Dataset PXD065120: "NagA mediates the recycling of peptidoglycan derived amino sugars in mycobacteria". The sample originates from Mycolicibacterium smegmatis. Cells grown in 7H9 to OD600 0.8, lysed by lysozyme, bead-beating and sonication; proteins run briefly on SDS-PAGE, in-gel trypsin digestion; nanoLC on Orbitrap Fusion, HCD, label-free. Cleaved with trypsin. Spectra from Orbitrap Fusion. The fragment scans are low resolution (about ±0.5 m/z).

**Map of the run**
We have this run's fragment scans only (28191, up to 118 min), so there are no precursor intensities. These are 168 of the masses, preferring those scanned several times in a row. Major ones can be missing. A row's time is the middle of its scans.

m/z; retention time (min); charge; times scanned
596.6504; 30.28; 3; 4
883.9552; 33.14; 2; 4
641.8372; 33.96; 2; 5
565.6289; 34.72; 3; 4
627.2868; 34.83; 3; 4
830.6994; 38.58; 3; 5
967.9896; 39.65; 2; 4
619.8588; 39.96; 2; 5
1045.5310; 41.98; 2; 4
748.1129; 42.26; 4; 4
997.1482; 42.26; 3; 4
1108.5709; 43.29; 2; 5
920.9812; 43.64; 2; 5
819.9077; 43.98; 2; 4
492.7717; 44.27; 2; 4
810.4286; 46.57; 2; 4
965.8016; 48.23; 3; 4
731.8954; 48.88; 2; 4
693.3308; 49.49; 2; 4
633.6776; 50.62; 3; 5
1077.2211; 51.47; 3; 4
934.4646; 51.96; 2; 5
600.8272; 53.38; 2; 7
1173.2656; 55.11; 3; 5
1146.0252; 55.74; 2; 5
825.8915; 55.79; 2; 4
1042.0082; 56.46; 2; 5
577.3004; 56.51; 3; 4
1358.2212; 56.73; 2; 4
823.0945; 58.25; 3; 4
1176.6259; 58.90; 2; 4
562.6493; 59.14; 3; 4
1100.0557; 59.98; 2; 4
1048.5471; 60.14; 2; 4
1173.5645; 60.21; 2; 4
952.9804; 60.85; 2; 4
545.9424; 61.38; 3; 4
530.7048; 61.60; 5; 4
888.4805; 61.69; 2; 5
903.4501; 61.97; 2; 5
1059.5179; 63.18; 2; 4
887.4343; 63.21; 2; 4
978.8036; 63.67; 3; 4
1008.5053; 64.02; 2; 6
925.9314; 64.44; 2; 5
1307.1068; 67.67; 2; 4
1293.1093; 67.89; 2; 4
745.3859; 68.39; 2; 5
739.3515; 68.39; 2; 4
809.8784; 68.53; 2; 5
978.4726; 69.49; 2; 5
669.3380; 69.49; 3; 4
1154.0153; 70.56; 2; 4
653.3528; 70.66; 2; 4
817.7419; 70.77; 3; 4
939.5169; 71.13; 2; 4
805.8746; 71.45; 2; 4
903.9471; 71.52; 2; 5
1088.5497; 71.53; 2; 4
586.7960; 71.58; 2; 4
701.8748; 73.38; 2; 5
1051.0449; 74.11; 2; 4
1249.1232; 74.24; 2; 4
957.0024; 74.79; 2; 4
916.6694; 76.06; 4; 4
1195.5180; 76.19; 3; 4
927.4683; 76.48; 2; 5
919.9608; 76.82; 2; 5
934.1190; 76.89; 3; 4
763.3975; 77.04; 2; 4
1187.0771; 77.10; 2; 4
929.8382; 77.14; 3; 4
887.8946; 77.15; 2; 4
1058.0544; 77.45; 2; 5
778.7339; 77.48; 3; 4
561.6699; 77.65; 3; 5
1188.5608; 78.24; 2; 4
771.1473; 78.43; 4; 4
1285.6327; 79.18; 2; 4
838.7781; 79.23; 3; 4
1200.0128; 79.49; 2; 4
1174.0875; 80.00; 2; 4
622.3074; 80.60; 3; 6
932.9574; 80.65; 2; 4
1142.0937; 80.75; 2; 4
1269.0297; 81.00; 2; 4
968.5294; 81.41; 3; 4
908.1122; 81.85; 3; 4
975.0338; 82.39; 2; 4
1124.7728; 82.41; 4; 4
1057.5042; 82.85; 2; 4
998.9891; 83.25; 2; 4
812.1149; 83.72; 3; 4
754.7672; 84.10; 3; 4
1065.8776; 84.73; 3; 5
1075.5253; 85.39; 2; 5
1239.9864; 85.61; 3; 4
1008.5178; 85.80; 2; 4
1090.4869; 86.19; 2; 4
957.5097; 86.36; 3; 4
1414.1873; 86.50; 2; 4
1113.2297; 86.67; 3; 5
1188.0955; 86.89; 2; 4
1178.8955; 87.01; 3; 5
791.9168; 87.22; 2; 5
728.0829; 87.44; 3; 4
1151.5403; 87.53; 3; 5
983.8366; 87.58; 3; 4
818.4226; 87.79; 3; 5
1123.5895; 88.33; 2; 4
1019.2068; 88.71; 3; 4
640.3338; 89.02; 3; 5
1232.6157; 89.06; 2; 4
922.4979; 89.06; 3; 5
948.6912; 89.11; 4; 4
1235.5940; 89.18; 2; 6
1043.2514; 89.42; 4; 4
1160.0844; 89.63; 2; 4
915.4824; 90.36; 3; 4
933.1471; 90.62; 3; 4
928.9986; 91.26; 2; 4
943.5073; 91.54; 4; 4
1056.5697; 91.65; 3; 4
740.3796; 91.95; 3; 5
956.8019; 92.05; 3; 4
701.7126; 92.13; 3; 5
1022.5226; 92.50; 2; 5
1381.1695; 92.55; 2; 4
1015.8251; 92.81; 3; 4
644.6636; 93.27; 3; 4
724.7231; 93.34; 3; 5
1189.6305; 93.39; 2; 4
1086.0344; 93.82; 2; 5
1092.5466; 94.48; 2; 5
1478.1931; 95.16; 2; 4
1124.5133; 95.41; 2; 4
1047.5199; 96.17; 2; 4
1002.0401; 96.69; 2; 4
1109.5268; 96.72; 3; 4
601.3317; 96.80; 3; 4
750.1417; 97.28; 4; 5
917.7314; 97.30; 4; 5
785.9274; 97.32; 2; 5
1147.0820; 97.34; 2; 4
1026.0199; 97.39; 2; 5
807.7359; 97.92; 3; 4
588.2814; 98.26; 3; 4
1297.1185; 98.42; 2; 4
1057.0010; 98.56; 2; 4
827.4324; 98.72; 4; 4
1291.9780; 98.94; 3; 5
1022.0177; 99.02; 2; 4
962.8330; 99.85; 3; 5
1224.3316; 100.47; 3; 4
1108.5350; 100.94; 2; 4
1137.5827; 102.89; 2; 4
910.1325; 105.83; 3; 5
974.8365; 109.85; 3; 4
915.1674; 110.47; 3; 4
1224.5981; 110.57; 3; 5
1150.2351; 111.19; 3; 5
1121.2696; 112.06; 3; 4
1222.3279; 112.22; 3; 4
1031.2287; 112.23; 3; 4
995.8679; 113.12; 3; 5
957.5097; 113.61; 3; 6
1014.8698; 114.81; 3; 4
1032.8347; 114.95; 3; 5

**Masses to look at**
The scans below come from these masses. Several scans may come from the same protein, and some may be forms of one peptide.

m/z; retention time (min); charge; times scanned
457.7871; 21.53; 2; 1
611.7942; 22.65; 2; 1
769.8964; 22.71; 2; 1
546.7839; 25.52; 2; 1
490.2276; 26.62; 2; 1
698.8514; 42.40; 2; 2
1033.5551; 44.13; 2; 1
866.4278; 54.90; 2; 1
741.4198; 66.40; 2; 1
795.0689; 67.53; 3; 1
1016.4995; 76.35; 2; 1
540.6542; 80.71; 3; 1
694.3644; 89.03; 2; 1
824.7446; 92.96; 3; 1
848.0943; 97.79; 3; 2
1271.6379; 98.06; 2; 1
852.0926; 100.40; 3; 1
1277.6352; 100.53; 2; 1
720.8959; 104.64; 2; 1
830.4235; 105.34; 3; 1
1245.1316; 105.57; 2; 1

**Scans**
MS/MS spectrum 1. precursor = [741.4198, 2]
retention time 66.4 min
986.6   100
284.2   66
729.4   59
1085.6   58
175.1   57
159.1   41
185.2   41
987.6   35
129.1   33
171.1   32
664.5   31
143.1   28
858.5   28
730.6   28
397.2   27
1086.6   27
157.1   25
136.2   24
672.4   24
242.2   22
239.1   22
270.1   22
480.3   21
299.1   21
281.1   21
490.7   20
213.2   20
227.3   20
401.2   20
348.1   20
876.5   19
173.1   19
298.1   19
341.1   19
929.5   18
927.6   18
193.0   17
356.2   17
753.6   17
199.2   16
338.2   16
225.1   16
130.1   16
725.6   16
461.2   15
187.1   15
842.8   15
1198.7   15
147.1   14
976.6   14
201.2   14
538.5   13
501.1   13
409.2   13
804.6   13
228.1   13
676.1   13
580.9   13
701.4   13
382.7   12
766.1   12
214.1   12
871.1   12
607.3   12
Likeliest peptide: VAILVGAEGPGLTER
Confidence: secure
Source protein: 23s ribosomal RNA methyltransferase (MSMEG_5687, A0R432)
Explained peaks: y(10) = 986.6; b(3) = 284.2; y(7) = 729.4; y(11) = 1085.6; y(1) = 175.1; y(10) iso1 = 987.6; b(2) = 171.1; a(2) = 143.1; y(8) = 858.5; b(4) = 397.2; y(11) iso1 = 1086.6; y(1)-H2O = 157.1; y(6) = 672.4; y(9) = 929.5; b(8) = 753.6; y(12) = 1198.7

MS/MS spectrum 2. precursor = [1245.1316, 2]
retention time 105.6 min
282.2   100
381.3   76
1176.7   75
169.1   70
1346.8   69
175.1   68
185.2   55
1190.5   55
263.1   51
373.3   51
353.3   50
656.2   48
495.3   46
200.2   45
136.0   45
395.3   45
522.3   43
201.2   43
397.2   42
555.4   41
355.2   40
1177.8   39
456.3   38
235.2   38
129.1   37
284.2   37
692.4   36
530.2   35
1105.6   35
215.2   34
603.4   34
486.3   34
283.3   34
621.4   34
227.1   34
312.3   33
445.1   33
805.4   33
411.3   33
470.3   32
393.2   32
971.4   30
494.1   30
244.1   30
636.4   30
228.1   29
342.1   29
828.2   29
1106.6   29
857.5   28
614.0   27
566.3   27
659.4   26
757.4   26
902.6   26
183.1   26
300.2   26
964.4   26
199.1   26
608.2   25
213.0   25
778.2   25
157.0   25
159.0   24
Likeliest peptide: VYITDDYTATGIAGTAAIAVEFAR
Confidence: probable
Source protein: Proteasome subunit beta (prcB, A0QZ47)
Explained peaks: y(12) = 1176.7; y(14) = 1346.8; y(1) = 175.1; b(2) = 263.1; immonium Y = 136.0; y(4) = 522.3; y(12) iso1 = 1177.8; a(2) = 235.2; y(6) = 692.4; y(11) = 1105.6; y(5) = 621.4; y(7) = 805.4; y(3) = 393.2; b(8) = 971.4; y(13)-H2O²⁺ = 636.4; y(11) iso1 = 1106.6; y(1)-H2O = 157.0

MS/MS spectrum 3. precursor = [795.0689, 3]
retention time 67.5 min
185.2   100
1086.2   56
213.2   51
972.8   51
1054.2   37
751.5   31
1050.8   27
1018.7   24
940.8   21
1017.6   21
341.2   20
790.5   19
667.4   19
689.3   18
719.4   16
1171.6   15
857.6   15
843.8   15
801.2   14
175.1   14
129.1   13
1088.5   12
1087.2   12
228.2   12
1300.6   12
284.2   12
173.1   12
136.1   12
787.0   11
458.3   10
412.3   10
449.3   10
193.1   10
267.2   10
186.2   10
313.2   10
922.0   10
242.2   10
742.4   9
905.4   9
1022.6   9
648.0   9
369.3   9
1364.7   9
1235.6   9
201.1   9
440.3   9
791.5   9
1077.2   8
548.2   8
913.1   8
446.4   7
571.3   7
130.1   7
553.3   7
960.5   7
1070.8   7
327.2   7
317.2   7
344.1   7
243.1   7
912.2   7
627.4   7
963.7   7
Likeliest peptide: VLAGVTEIVHEM(+15.99)AGGLTGGEEAAR
Confidence: secure
Source protein: Arginine biosynthesis bifunctional protein ArgJ (argJ, A0QYT1)
Explained peaks: a(2) = 185.2; y(22)²⁺ = 1086.2; b(2) = 213.2; y(19)²⁺ = 972.8; y(15)²⁺ = 751.5; y(21)²⁺ = 1050.8; y(11) = 1017.6; b(4) = 341.2; y(8) = 790.5; y(7) = 689.3; y(17)²⁺ = 857.6; y(16)²⁺ = 801.2; y(1) = 175.1; y(12) = 1088.5; y(2)-H2O = 228.2; b(3) = 284.2; a(5) = 412.3; a(4) = 313.2; y(18)²⁺ = 922.0; y(15)-H2O²⁺ = 742.4; b(19)²⁺ = 905.4; y(14) = 1364.7; y(13) = 1235.6; b(5) = 440.3; y(8) iso1 = 791.5; y(22)-H2O²⁺ = 1077.2; y(18)-H2O²⁺ = 913.1; y(4) = 446.4; y(10) = 960.5; y(3) = 317.2

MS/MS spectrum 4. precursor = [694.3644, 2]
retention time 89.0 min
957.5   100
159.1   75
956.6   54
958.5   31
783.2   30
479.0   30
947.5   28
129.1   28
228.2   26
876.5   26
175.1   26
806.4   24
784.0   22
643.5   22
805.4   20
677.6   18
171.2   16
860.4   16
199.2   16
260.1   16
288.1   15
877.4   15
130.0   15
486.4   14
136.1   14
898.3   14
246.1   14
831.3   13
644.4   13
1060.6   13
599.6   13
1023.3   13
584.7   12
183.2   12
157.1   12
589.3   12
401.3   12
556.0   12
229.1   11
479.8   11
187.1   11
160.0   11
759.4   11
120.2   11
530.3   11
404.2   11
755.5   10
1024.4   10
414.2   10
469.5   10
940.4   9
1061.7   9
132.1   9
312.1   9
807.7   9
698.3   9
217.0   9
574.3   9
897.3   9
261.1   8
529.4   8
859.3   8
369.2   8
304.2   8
Likeliest peptide: ASSWPTDLELLR
Confidence: secure
Source protein: 23s ribosomal RNA methyltransferase (MSMEG_5687, A0R432)
Explained peaks: y(8) = 956.6; y(8)²⁺ = 479.0; b(3)-H2O = 228.2; y(1) = 175.1; y(5) = 643.5; y(2) = 288.1; b(3) = 246.1; y(1)-H2O = 157.1; y(3) = 401.3; y(4) = 530.3; a(4) = 404.2; b(4)-H2O = 414.2; b(5) = 529.4

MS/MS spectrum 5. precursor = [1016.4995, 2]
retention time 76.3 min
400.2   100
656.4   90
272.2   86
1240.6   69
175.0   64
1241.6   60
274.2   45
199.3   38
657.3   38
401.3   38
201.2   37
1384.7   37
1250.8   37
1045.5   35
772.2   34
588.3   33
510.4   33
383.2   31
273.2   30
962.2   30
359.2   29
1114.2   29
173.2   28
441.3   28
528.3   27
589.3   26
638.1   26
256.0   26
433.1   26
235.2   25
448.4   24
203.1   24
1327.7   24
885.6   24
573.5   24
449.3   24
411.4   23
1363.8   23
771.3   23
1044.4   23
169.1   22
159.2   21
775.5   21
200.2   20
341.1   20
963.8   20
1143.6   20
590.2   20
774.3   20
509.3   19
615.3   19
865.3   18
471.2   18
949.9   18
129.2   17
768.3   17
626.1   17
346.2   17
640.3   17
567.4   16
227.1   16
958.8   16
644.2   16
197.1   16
Likeliest peptide: ISVSFNGSPVC(+57.02)IDGAGAPGAR
Confidence: secure
Source protein: Arginine biosynthesis bifunctional protein ArgJ (argJ, A0QYT1)
Explained peaks: y(4) = 400.2; y(8) = 656.4; a(3) = 272.2; y(13) = 1240.6; y(1) = 175.0; y(13) iso1 = 1241.6; y(8) iso1 = 657.3; y(4) iso1 = 401.3; b(2) = 201.2; y(15) = 1384.7; y(4)-NH3 = 383.2; a(4) = 359.2; a(2) = 173.2; y(6) = 528.3; y(14) = 1327.7; y(9) = 771.3; y(11) = 1044.4; b(8)-NH3 = 775.5; y(12) = 1143.6; y(5) = 471.2

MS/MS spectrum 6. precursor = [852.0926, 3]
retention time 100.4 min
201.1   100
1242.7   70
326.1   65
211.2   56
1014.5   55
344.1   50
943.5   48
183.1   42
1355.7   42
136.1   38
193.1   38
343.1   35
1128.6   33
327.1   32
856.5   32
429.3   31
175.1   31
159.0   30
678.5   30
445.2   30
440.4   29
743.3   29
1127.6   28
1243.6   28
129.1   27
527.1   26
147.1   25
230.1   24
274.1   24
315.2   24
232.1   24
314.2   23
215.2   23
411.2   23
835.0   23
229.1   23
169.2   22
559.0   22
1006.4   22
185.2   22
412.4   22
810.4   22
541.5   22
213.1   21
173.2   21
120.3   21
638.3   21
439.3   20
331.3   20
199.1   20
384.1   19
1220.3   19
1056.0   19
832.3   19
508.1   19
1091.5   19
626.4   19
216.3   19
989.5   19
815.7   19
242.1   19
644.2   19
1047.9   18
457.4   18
Likeliest peptide: EVDLSGADVDVVIDLASGEHSATVR
Confidence: secure
Source protein: Arginine biosynthesis bifunctional protein ArgJ (argJ, A0QYT1)
Explained peaks: a(2) = 201.1; y(12) = 1242.7; b(3)-H2O = 326.1; b(2)-H2O = 211.2; y(10) = 1014.5; b(3) = 344.1; y(9) = 943.5; y(13) = 1355.7; y(8) = 856.5; y(1) = 175.1; y(13)²⁺ = 678.5; y(11) = 1127.6; y(12) iso1 = 1243.6; y(16)²⁺ = 835.0; b(2) = 229.1; y(20)²⁺ = 1006.4; b(4)-H2O = 439.3

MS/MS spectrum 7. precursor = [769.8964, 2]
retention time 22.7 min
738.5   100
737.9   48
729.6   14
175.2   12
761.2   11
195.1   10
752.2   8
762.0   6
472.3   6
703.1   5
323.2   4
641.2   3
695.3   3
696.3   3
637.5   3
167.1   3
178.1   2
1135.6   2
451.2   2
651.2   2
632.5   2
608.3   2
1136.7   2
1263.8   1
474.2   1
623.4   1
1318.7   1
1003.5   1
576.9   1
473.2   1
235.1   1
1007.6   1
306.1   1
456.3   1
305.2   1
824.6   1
Likeliest peptide: GHQGAAEM(+15.99)LRPISR
Confidence: probable
Source protein: Acyl-CoA dehydrogenase (fadE23, I7G5N6)
Explained peaks: y(1) = 175.2; prec-H2O²⁺ = 761.2; b(2) = 195.1; y(4) = 472.3; b(3) = 323.2; a(2) = 167.1; b(2)-NH3 = 178.1; y(4) iso1 = 473.2; b(3)-NH3 = 306.1; b(3)-H2O = 305.2

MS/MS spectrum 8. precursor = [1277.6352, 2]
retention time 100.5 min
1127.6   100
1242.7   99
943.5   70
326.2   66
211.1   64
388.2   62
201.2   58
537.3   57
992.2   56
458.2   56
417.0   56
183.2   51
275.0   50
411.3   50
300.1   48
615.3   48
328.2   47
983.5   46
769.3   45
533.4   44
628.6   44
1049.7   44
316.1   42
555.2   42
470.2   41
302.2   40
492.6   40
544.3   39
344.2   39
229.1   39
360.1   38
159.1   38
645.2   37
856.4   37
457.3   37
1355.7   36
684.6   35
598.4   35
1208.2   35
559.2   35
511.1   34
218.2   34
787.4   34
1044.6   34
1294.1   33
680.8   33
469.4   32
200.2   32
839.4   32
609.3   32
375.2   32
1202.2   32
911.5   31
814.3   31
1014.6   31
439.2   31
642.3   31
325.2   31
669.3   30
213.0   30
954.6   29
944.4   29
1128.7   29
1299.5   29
Same neutral mass as scan 6, in a different charge state and at about the same time. Shared peaks include that scan's b(2), b(3), y(8), y(9), y(10), y(11), y(12) and y(13).
Likeliest peptide: EVDLSGADVDVVIDLASGEHSATVR
Confidence: secure
Source protein: Arginine biosynthesis bifunctional protein ArgJ (argJ, A0QYT1)
Explained peaks: y(11) = 1127.6; y(12) = 1242.7; y(9) = 943.5; b(3)-H2O = 326.2; b(2)-H2O = 211.1; a(2) = 201.2; b(10)-H2O = 983.5; b(8)-H2O = 769.3; y(5) = 533.4; y(21)²⁺ = 1049.7; a(3) = 316.1; b(5) = 544.3; b(3) = 344.2; b(2) = 229.1; y(8) = 856.4; b(4) = 457.3; y(13) = 1355.7; b(8) = 787.4; y(3) = 375.2; y(10) = 1014.6; b(4)-H2O = 439.2; y(9) iso1 = 944.4; y(11) iso1 = 1128.7

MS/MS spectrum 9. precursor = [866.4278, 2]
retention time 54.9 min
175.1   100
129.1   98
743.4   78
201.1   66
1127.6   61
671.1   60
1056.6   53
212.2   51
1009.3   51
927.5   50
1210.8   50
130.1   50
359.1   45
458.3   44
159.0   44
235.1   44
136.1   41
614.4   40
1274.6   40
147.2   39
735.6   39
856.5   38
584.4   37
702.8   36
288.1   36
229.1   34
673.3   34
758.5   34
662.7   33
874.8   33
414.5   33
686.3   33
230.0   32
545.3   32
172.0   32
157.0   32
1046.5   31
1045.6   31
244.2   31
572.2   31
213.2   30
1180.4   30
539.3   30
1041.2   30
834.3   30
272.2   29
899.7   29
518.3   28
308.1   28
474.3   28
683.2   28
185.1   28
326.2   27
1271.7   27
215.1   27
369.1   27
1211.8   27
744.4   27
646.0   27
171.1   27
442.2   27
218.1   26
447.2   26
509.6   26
Likeliest peptide: ASAEVM(+15.99)AEAIGFHLNR
Confidence: secure
Source protein: 23s ribosomal RNA methyltransferase (MSMEG_5687, A0R432)
Explained peaks: y(1) = 175.1; y(6) = 743.4; y(10) = 1127.6; y(9) = 1056.6; b(3)-H2O = 212.2; y(8) = 927.5; b(4) = 359.1; b(5) = 458.3; b(2) = 159.0; y(11) = 1274.6; y(7) = 856.5; y(5) = 686.3; b(11) = 1046.5; y(4) = 539.3; y(2)-NH3 = 272.2; y(6) iso1 = 744.4

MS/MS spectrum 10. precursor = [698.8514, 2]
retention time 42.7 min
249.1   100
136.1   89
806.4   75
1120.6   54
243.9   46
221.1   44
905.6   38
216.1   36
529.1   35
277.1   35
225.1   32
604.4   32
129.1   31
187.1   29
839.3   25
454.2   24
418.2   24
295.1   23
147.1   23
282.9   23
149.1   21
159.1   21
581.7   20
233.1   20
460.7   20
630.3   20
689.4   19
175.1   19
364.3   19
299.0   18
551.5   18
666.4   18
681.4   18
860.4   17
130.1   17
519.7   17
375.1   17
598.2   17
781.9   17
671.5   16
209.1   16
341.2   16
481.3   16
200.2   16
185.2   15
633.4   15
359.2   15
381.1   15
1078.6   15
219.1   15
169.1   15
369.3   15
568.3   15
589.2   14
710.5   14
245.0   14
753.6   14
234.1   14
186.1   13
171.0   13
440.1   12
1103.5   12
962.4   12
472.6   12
Likeliest peptide: LYSQVSDADSALK
Confidence: secure
Source protein: Proteasome subunit beta (prcB, A0QZ47)
Explained peaks: a(2) = 249.1; immonium Y = 136.1; y(8) = 806.4; y(11) = 1120.6; y(9) = 905.6; b(2) = 277.1; y(6) = 604.4; y(1)-H2O = 129.1; y(4) = 418.2; y(1) = 147.1; b(3) = 364.3; y(11)-NH3 = 1103.5; b(9)-NH3 = 962.4

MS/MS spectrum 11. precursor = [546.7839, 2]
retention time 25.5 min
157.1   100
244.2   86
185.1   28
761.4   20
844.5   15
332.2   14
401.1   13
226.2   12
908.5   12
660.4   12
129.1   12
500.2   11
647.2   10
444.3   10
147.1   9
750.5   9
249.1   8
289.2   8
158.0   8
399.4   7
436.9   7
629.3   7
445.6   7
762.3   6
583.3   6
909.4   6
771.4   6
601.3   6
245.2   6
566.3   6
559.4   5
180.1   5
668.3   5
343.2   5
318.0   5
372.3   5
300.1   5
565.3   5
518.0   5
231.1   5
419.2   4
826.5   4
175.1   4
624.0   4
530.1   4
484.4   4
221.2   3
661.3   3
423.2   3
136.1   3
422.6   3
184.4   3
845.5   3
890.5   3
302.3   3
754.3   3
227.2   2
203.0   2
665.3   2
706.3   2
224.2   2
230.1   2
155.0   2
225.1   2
Likeliest peptide: AIM(+15.99)TTDTVPK
Confidence: secure
Source protein: Arginine biosynthesis bifunctional protein ArgJ (argJ, A0QYT1)
Explained peaks: a(2) = 157.1; y(2) = 244.2; b(2) = 185.1; y(7) = 761.4; b(3) = 332.2; y(2)-H2O = 226.2; y(8) = 908.5; y(6) = 660.4; y(1)-H2O = 129.1; y(4) = 444.3; y(1) = 147.1; y(7) iso1 = 762.3; y(8) iso1 = 909.4; y(5) = 559.4; y(3) = 343.2; y(6) iso1 = 661.3; y(8)-H2O = 890.5

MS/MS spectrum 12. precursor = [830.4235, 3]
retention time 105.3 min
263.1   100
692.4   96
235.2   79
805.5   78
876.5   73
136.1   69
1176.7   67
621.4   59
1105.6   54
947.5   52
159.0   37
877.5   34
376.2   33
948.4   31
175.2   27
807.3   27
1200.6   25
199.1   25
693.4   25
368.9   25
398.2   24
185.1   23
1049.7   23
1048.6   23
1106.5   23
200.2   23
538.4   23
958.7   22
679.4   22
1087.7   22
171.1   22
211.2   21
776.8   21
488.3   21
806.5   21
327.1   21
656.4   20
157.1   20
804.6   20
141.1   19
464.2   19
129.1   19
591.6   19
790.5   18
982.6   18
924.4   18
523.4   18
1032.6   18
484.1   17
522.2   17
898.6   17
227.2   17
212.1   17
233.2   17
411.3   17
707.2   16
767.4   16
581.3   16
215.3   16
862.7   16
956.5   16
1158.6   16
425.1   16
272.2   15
The same neutral mass as scan 2, in a different charge state and at about the same time. Recurring here: scan 2's b(2), y(1), y(5), y(6), y(7), y(11) and y(12).
Likeliest peptide: VYITDDYTATGIAGTAAIAVEFAR
Confidence: secure
Source protein: Proteasome subunit beta (prcB, A0QZ47)
Explained peaks: b(2) = 263.1; y(6) = 692.4; a(2) = 235.2; y(7) = 805.5; y(8) = 876.5; immonium Y = 136.1; y(12) = 1176.7; y(5) = 621.4; y(11) = 1105.6; y(9) = 947.5; y(8) iso1 = 877.5; b(3) = 376.2; y(9) iso1 = 948.4; y(1) = 175.2; b(16)²⁺ = 807.3; b(11) = 1200.6; y(6) iso1 = 693.4; y(10) = 1048.6; y(11) iso1 = 1106.5; a(6) = 679.4; y(11)-H2O = 1087.7; y(7) iso1 = 806.5; y(1)-H2O = 157.1; b(6) = 707.2

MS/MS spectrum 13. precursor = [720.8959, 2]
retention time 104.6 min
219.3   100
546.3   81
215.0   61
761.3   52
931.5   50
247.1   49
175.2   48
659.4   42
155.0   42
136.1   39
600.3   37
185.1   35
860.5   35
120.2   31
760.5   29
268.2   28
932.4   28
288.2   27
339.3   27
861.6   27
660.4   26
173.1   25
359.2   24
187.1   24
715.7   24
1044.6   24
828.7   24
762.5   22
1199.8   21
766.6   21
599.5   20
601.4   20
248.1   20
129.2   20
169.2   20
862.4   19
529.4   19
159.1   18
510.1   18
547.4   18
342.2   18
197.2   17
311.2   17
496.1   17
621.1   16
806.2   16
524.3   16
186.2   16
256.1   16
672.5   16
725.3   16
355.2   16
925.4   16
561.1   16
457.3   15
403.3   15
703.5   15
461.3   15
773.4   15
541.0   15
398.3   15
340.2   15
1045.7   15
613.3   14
Likeliest peptide: ELPGLAVATDWLR
Confidence: secure
Source protein: Aminoglycoside phosphotransferase (MSMEI_4703, I7G645)
Explained peaks: a(2) = 215.0; y(6) = 761.3; y(8) = 931.5; y(1) = 175.2; y(7) = 860.5; y(8) iso1 = 932.4; y(2) = 288.2; y(9) = 1044.6; y(6) iso1 = 762.5; immonium W = 159.1; y(3)-NH3 or y(8)-H2O²⁺ = 457.3; b(3) = 340.2; y(9) iso1 = 1045.7

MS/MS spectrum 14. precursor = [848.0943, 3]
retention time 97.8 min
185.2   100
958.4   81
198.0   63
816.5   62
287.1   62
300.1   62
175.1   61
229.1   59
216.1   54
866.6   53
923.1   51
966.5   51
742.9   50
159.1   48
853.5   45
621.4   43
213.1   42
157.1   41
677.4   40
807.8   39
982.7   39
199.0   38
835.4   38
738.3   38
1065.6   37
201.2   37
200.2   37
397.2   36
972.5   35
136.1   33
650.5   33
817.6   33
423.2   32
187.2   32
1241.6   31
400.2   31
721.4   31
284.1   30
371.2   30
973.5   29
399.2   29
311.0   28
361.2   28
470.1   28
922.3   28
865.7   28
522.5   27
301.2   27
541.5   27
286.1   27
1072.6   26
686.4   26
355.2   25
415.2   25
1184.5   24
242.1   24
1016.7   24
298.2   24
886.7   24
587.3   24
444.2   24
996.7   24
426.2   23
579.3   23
Likeliest peptide: ASGALDLALVFNEGPDHNAAGVFTR
Confidence: secure
Source protein: Arginine biosynthesis bifunctional protein ArgJ (argJ, A0QYT1)
Explained peaks: y(18)²⁺ = 958.4; b(3)-H2O = 198.0; y(15)²⁺ = 816.5; b(4) = 287.1; y(1) = 175.1; b(3) = 216.1; y(14)²⁺ = 742.9; b(2) = 159.1; y(12)²⁺ = 621.4; y(1)-H2O = 157.1; b(20)²⁺ = 982.7; y(8) = 835.4; y(9) = 972.5; y(6) = 650.5; y(3) = 423.2; y(12) = 1241.6; b(5) = 400.2; y(7) = 721.4; y(7)²⁺ = 361.2; y(17)²⁺ = 922.3; y(16)²⁺ = 865.7; y(4) = 522.5; y(11) = 1184.5; b(12)²⁺ = 587.3; y(5) = 579.3

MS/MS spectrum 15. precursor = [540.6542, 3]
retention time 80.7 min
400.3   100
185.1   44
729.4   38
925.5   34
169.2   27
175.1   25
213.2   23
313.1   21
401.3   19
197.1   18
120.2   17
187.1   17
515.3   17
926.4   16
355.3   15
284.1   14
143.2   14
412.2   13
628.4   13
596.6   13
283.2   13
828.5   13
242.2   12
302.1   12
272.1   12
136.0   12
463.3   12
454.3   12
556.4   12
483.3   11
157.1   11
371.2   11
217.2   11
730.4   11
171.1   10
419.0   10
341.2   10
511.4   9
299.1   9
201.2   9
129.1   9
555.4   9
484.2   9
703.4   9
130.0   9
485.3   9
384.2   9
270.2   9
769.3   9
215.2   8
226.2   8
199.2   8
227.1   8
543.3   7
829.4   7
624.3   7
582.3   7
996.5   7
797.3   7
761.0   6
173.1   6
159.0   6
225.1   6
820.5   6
Likeliest peptide: VLAAVGIAPVTLDPQR
Confidence: secure
Source protein: Arginine biosynthesis bifunctional protein ArgJ (argJ, A0QYT1)
Explained peaks: y(3) = 400.3; a(2) = 185.1; y(6) = 729.4; y(8) = 925.5; y(1) = 175.1; b(2) = 213.2; y(3) iso1 = 401.3; y(4) = 515.3; y(8) iso1 = 926.4; b(4) = 355.3; y(5) = 628.4; y(7) = 828.5; y(8)²⁺ = 463.3; b(5) = 454.3; a(6) = 483.3; y(6) iso1 = 730.4; b(6) = 511.4; y(10)²⁺ = 555.4; y(7) iso1 = 829.4; y(9) = 996.5; y(15)²⁺ = 761.0

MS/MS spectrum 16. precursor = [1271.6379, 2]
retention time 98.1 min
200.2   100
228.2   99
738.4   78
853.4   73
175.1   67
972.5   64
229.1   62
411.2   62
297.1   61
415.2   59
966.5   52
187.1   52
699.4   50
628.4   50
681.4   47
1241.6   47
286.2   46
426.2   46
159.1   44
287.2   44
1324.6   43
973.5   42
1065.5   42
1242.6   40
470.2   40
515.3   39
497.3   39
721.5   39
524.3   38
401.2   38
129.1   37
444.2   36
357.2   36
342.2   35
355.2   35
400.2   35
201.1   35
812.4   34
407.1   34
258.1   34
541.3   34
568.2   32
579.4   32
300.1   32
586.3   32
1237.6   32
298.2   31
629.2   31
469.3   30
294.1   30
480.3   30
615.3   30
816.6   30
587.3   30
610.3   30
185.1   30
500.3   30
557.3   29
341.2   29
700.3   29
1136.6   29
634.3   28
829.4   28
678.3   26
The same neutral mass as scan 14, in a different charge state and at about the same time. The peaks in common include that scan's b(2), b(5), y(1), y(5), y(7), y(9), y(12) and y(15)²⁺.
Likeliest peptide: ASGALDLALVFNEGPDHNAAGVFTR
Confidence: secure
Source protein: Arginine biosynthesis bifunctional protein ArgJ (argJ, A0QYT1)
Explained peaks: y(1) = 175.1; y(9) = 972.5; b(8) = 699.4; b(7) = 628.4; b(8)-H2O = 681.4; y(12) = 1241.6; b(2) = 159.1; y(9) iso1 = 973.5; y(12) iso1 = 1242.6; b(6) = 515.3; b(6)-H2O = 497.3; y(7) = 721.5; b(5) = 400.2; b(9) = 812.4; y(5) = 579.4; y(15)²⁺ = 816.6; b(7)-H2O = 610.3; b(8) iso1 = 700.3

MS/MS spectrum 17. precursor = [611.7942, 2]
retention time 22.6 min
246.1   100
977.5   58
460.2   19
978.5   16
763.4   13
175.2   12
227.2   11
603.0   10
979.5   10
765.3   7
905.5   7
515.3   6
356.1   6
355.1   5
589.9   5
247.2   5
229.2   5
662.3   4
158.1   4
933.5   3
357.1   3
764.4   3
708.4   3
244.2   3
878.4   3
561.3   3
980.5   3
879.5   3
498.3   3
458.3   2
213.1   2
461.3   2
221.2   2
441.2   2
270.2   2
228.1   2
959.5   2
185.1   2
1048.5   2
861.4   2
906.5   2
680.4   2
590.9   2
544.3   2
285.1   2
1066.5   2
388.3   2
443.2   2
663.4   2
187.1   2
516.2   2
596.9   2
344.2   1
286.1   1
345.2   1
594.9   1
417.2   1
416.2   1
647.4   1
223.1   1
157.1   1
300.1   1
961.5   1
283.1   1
Likeliest peptide: SRTDTFGPDAR
Confidence: secure
Source protein: Proteasome subunit beta (prcB, A0QZ47)
Explained peaks: y(2) = 246.1; b(9) = 977.5; b(4) = 460.2; b(9) iso1 = 978.5; y(7) = 763.4; y(1) = 175.2; b(2)-NH3 = 227.2; prec-H2O²⁺ = 603.0; y(9) = 979.5; b(7) = 765.3; y(5) = 515.3; y(2)-NH3 = 229.2; y(6) = 662.3; y(1)-NH3 = 158.1; y(7) iso1 = 764.4; b(6) = 708.4; b(2) = 244.2; y(8) = 878.4; b(5) = 561.3; y(9) iso1 = 980.5; y(5)-NH3 = 498.3; y(4) = 458.3; b(4) iso1 = 461.3; y(4)-NH3 = 441.2; b(10) = 1048.5; y(6) iso1 = 663.4; y(5) iso1 = 516.2

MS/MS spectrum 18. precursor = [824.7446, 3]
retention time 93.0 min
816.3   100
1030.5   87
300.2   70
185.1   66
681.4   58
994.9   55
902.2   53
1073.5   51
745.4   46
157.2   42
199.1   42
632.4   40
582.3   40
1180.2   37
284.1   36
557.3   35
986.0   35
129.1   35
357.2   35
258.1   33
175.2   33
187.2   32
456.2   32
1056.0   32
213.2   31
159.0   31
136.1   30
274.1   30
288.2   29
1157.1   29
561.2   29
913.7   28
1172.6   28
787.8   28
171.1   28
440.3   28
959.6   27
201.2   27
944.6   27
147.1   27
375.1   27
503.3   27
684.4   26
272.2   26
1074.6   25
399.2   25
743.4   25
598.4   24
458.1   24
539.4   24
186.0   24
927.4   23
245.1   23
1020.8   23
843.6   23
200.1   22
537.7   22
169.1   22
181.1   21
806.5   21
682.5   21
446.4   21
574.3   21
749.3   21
Likeliest peptide: LGELAADLDRYPQYADVPFYR
Confidence: secure
Source protein: 23s ribosomal RNA methyltransferase (MSMEG_5687, A0R432)
Explained peaks: y(8) = 1030.5; b(3) = 300.2; y(5) = 681.4; y(16)²⁺ or b(18)²⁺ = 994.9; y(14)²⁺ = 902.2; y(4) = 582.3; y(20)²⁺ = 1180.2; y(1) = 175.2; immonium Y = 136.1; b(2) = 171.1; y(15)²⁺ = 959.6; a(3) = 272.2; y(5) iso1 = 682.5

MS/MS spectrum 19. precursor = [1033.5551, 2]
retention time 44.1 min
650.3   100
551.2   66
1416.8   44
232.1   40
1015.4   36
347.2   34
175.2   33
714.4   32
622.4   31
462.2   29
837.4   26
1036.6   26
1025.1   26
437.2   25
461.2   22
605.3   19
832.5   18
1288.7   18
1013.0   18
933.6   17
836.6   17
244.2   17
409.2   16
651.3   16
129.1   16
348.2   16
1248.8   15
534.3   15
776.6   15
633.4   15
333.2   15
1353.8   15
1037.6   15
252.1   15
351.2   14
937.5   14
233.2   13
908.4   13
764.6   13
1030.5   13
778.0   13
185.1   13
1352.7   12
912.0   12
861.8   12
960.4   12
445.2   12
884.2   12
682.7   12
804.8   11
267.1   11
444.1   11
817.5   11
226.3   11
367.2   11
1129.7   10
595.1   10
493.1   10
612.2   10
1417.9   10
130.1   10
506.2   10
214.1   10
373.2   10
Likeliest peptide: GLEHNVPAPDVPRPETLPK
Confidence: secure
Source protein: Acyl-CoA thioesterase II TesB1 (tesB-1, I7FDM1)
Explained peaks: b(6) = 650.3; b(5) = 551.2; y(13) = 1416.8; a(6) = 622.4; y(9) = 1036.6; b(4) = 437.2; y(2) = 244.2; a(4) = 409.2; b(6) iso1 = 651.3; y(1)-H2O = 129.1; y(11) = 1248.8; b(5)-NH3 = 534.3; y(9) iso1 = 1037.6; y(8) = 937.5; b(10) = 1030.5; b(17)²⁺ = 912.0; y(16)²⁺ = 884.2; y(2)-H2O = 226.3; b(11) = 1129.7; y(13) iso1 = 1417.9

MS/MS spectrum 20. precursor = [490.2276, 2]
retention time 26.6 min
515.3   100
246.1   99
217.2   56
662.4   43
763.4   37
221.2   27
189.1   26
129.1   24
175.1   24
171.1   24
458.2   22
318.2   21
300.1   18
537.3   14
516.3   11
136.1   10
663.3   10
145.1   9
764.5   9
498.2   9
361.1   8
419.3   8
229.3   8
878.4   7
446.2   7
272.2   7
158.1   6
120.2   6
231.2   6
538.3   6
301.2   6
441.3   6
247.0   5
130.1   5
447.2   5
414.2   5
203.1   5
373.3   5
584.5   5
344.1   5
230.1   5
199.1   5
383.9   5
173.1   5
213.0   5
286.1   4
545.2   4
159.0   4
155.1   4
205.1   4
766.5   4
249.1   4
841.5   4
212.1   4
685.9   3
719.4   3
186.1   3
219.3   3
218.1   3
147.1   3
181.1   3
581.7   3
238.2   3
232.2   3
Against scan 17, the neutral mass is about 243.13 Da lighter. The peaks in common include scan 17's y(1), y(2), y(4), y(5), y(6), y(7) and y(8). Shifted by that mass: scan 17's b(4) to 217.2 (b(2) here), b(5) to 318.2 (b(3) here).
Likeliest peptide: TDTFGPDAR
Confidence: secure
Source protein: Proteasome subunit beta (prcB, A0QZ47)
Explained peaks: y(5) = 515.3; y(2) = 246.1; b(2) = 217.2; y(6) = 662.4; y(7) = 763.4; a(2) = 189.1; y(1) = 175.1; y(4) = 458.2; b(3) = 318.2; b(3)-H2O = 300.1; y(5) iso1 = 516.3; y(6) iso1 = 663.3; y(7) iso1 = 764.5; y(5)-NH3 = 498.2; y(3) = 361.1; y(8) = 878.4; y(1)-NH3 = 158.1; immonium F = 120.2; y(4)-NH3 = 441.3; y(3)-NH3 = 344.1; b(2)-H2O = 199.1

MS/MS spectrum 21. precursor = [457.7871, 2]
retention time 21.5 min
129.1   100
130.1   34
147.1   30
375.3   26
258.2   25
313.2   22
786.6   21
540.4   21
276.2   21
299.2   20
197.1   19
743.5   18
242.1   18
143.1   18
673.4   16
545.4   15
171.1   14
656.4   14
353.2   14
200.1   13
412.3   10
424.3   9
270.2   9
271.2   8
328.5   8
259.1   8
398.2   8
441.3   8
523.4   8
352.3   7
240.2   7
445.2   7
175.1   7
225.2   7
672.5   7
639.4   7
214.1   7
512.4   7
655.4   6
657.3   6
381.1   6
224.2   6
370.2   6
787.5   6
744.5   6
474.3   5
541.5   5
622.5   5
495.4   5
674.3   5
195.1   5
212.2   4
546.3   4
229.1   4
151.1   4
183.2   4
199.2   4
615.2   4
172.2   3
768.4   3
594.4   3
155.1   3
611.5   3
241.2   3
Likeliest peptide: KLQAVVEK
Confidence: secure
Source protein: Acyl-CoA dehydrogenase (fadE23, I7G5N6)
Explained peaks: y(1)-H2O = 129.1; y(1) = 147.1; y(3) = 375.3; y(2)-H2O = 258.2; y(7) = 786.6; b(5) = 540.4; y(2) = 276.2; b(2) = 242.1; y(6) = 673.4; y(5) = 545.4; y(6)-NH3 = 656.4; b(3)-NH3 = 353.2; b(4)-NH3 = 424.3; b(4) = 441.3; b(5)-NH3 = 523.4; b(3)-H2O = 352.3; b(2)-NH3 = 225.2; b(6) = 639.4; a(2) = 214.1; a(5) = 512.4; y(6)-H2O = 655.4; y(6)-NH3 iso1 = 657.3; b(2)-H2O = 224.2; b(3) = 370.2; y(7) iso1 = 787.5; y(4) = 474.3; b(5) iso1 = 541.5; b(6)-NH3 = 622.5; y(6) iso1 = 674.3; y(5) iso1 = 546.3

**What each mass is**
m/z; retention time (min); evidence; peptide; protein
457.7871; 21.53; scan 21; KLQAVVEK; fadE23
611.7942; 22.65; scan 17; SRTDTFGPDAR; prcB
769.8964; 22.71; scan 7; GHQGAAEM(+15.99)LRPISR; fadE23
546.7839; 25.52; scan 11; AIM(+15.99)TTDTVPK; argJ
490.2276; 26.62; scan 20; TDTFGPDAR; prcB
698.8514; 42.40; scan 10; LYSQVSDADSALK; prcB
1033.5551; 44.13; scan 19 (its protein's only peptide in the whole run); GLEHNVPAPDVPRPETLPK; tesB-1 (rests on one peptide)
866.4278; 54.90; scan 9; ASAEVM(+15.99)AEAIGFHLNR; 23s ribosomal RNA methyltransferase (A0R432)
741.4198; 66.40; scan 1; VAILVGAEGPGLTER; 23s ribosomal RNA methyltransferase (A0R432)
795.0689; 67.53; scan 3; VLAGVTEIVHEM(+15.99)AGGLTGGEEAAR; argJ
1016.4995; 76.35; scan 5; ISVSFNGSPVC(+57.02)IDGAGAPGAR; argJ
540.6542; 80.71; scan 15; VLAAVGIAPVTLDPQR; argJ
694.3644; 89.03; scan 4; ASSWPTDLELLR; 23s ribosomal RNA methyltransferase (A0R432)
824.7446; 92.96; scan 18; LGELAADLDRYPQYADVPFYR; 23s ribosomal RNA methyltransferase (A0R432)
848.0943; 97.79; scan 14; ASGALDLALVFNEGPDHNAAGVFTR; argJ
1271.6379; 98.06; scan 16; ASGALDLALVFNEGPDHNAAGVFTR; argJ
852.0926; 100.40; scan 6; EVDLSGADVDVVIDLASGEHSATVR; argJ
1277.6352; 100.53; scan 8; EVDLSGADVDVVIDLASGEHSATVR; argJ
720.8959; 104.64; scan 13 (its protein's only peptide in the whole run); ELPGLAVATDWLR; Aminoglycoside phosphotransferase (I7G645) (rests on one peptide)
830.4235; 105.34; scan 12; VYITDDYTATGIAGTAAIAVEFAR; prcB
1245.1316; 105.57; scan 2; VYITDDYTATGIAGTAAIAVEFAR; prcB

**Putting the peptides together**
- Scans 1, 4, 9 and 18: 4 peptides of 23s ribosomal RNA methyltransferase (MSMEG_5687, A0R432). These scans cover residues 67-103, 184-195 and 225-239 of its 277 residues.
- Scans 2, 10, 12, 17 and 20: 4 peptides of Proteasome subunit beta (prcB, A0QZ47). These scans cover residues 96-119, 215-227 and 284-294 of its 303 residues.
- Scans 3, 5, 6, 8, 11, 14, 15 and 16: 6 peptides of Arginine biosynthesis bifunctional protein ArgJ (argJ, A0QYT1). These scans cover residues 28-52, 134-167 and 320-381 of its 398 residues.
- Scans 7 and 21: 2 peptides of Acyl-CoA dehydrogenase (fadE23, I7G5N6). These scans cover residues 10-31 of its 406 residues.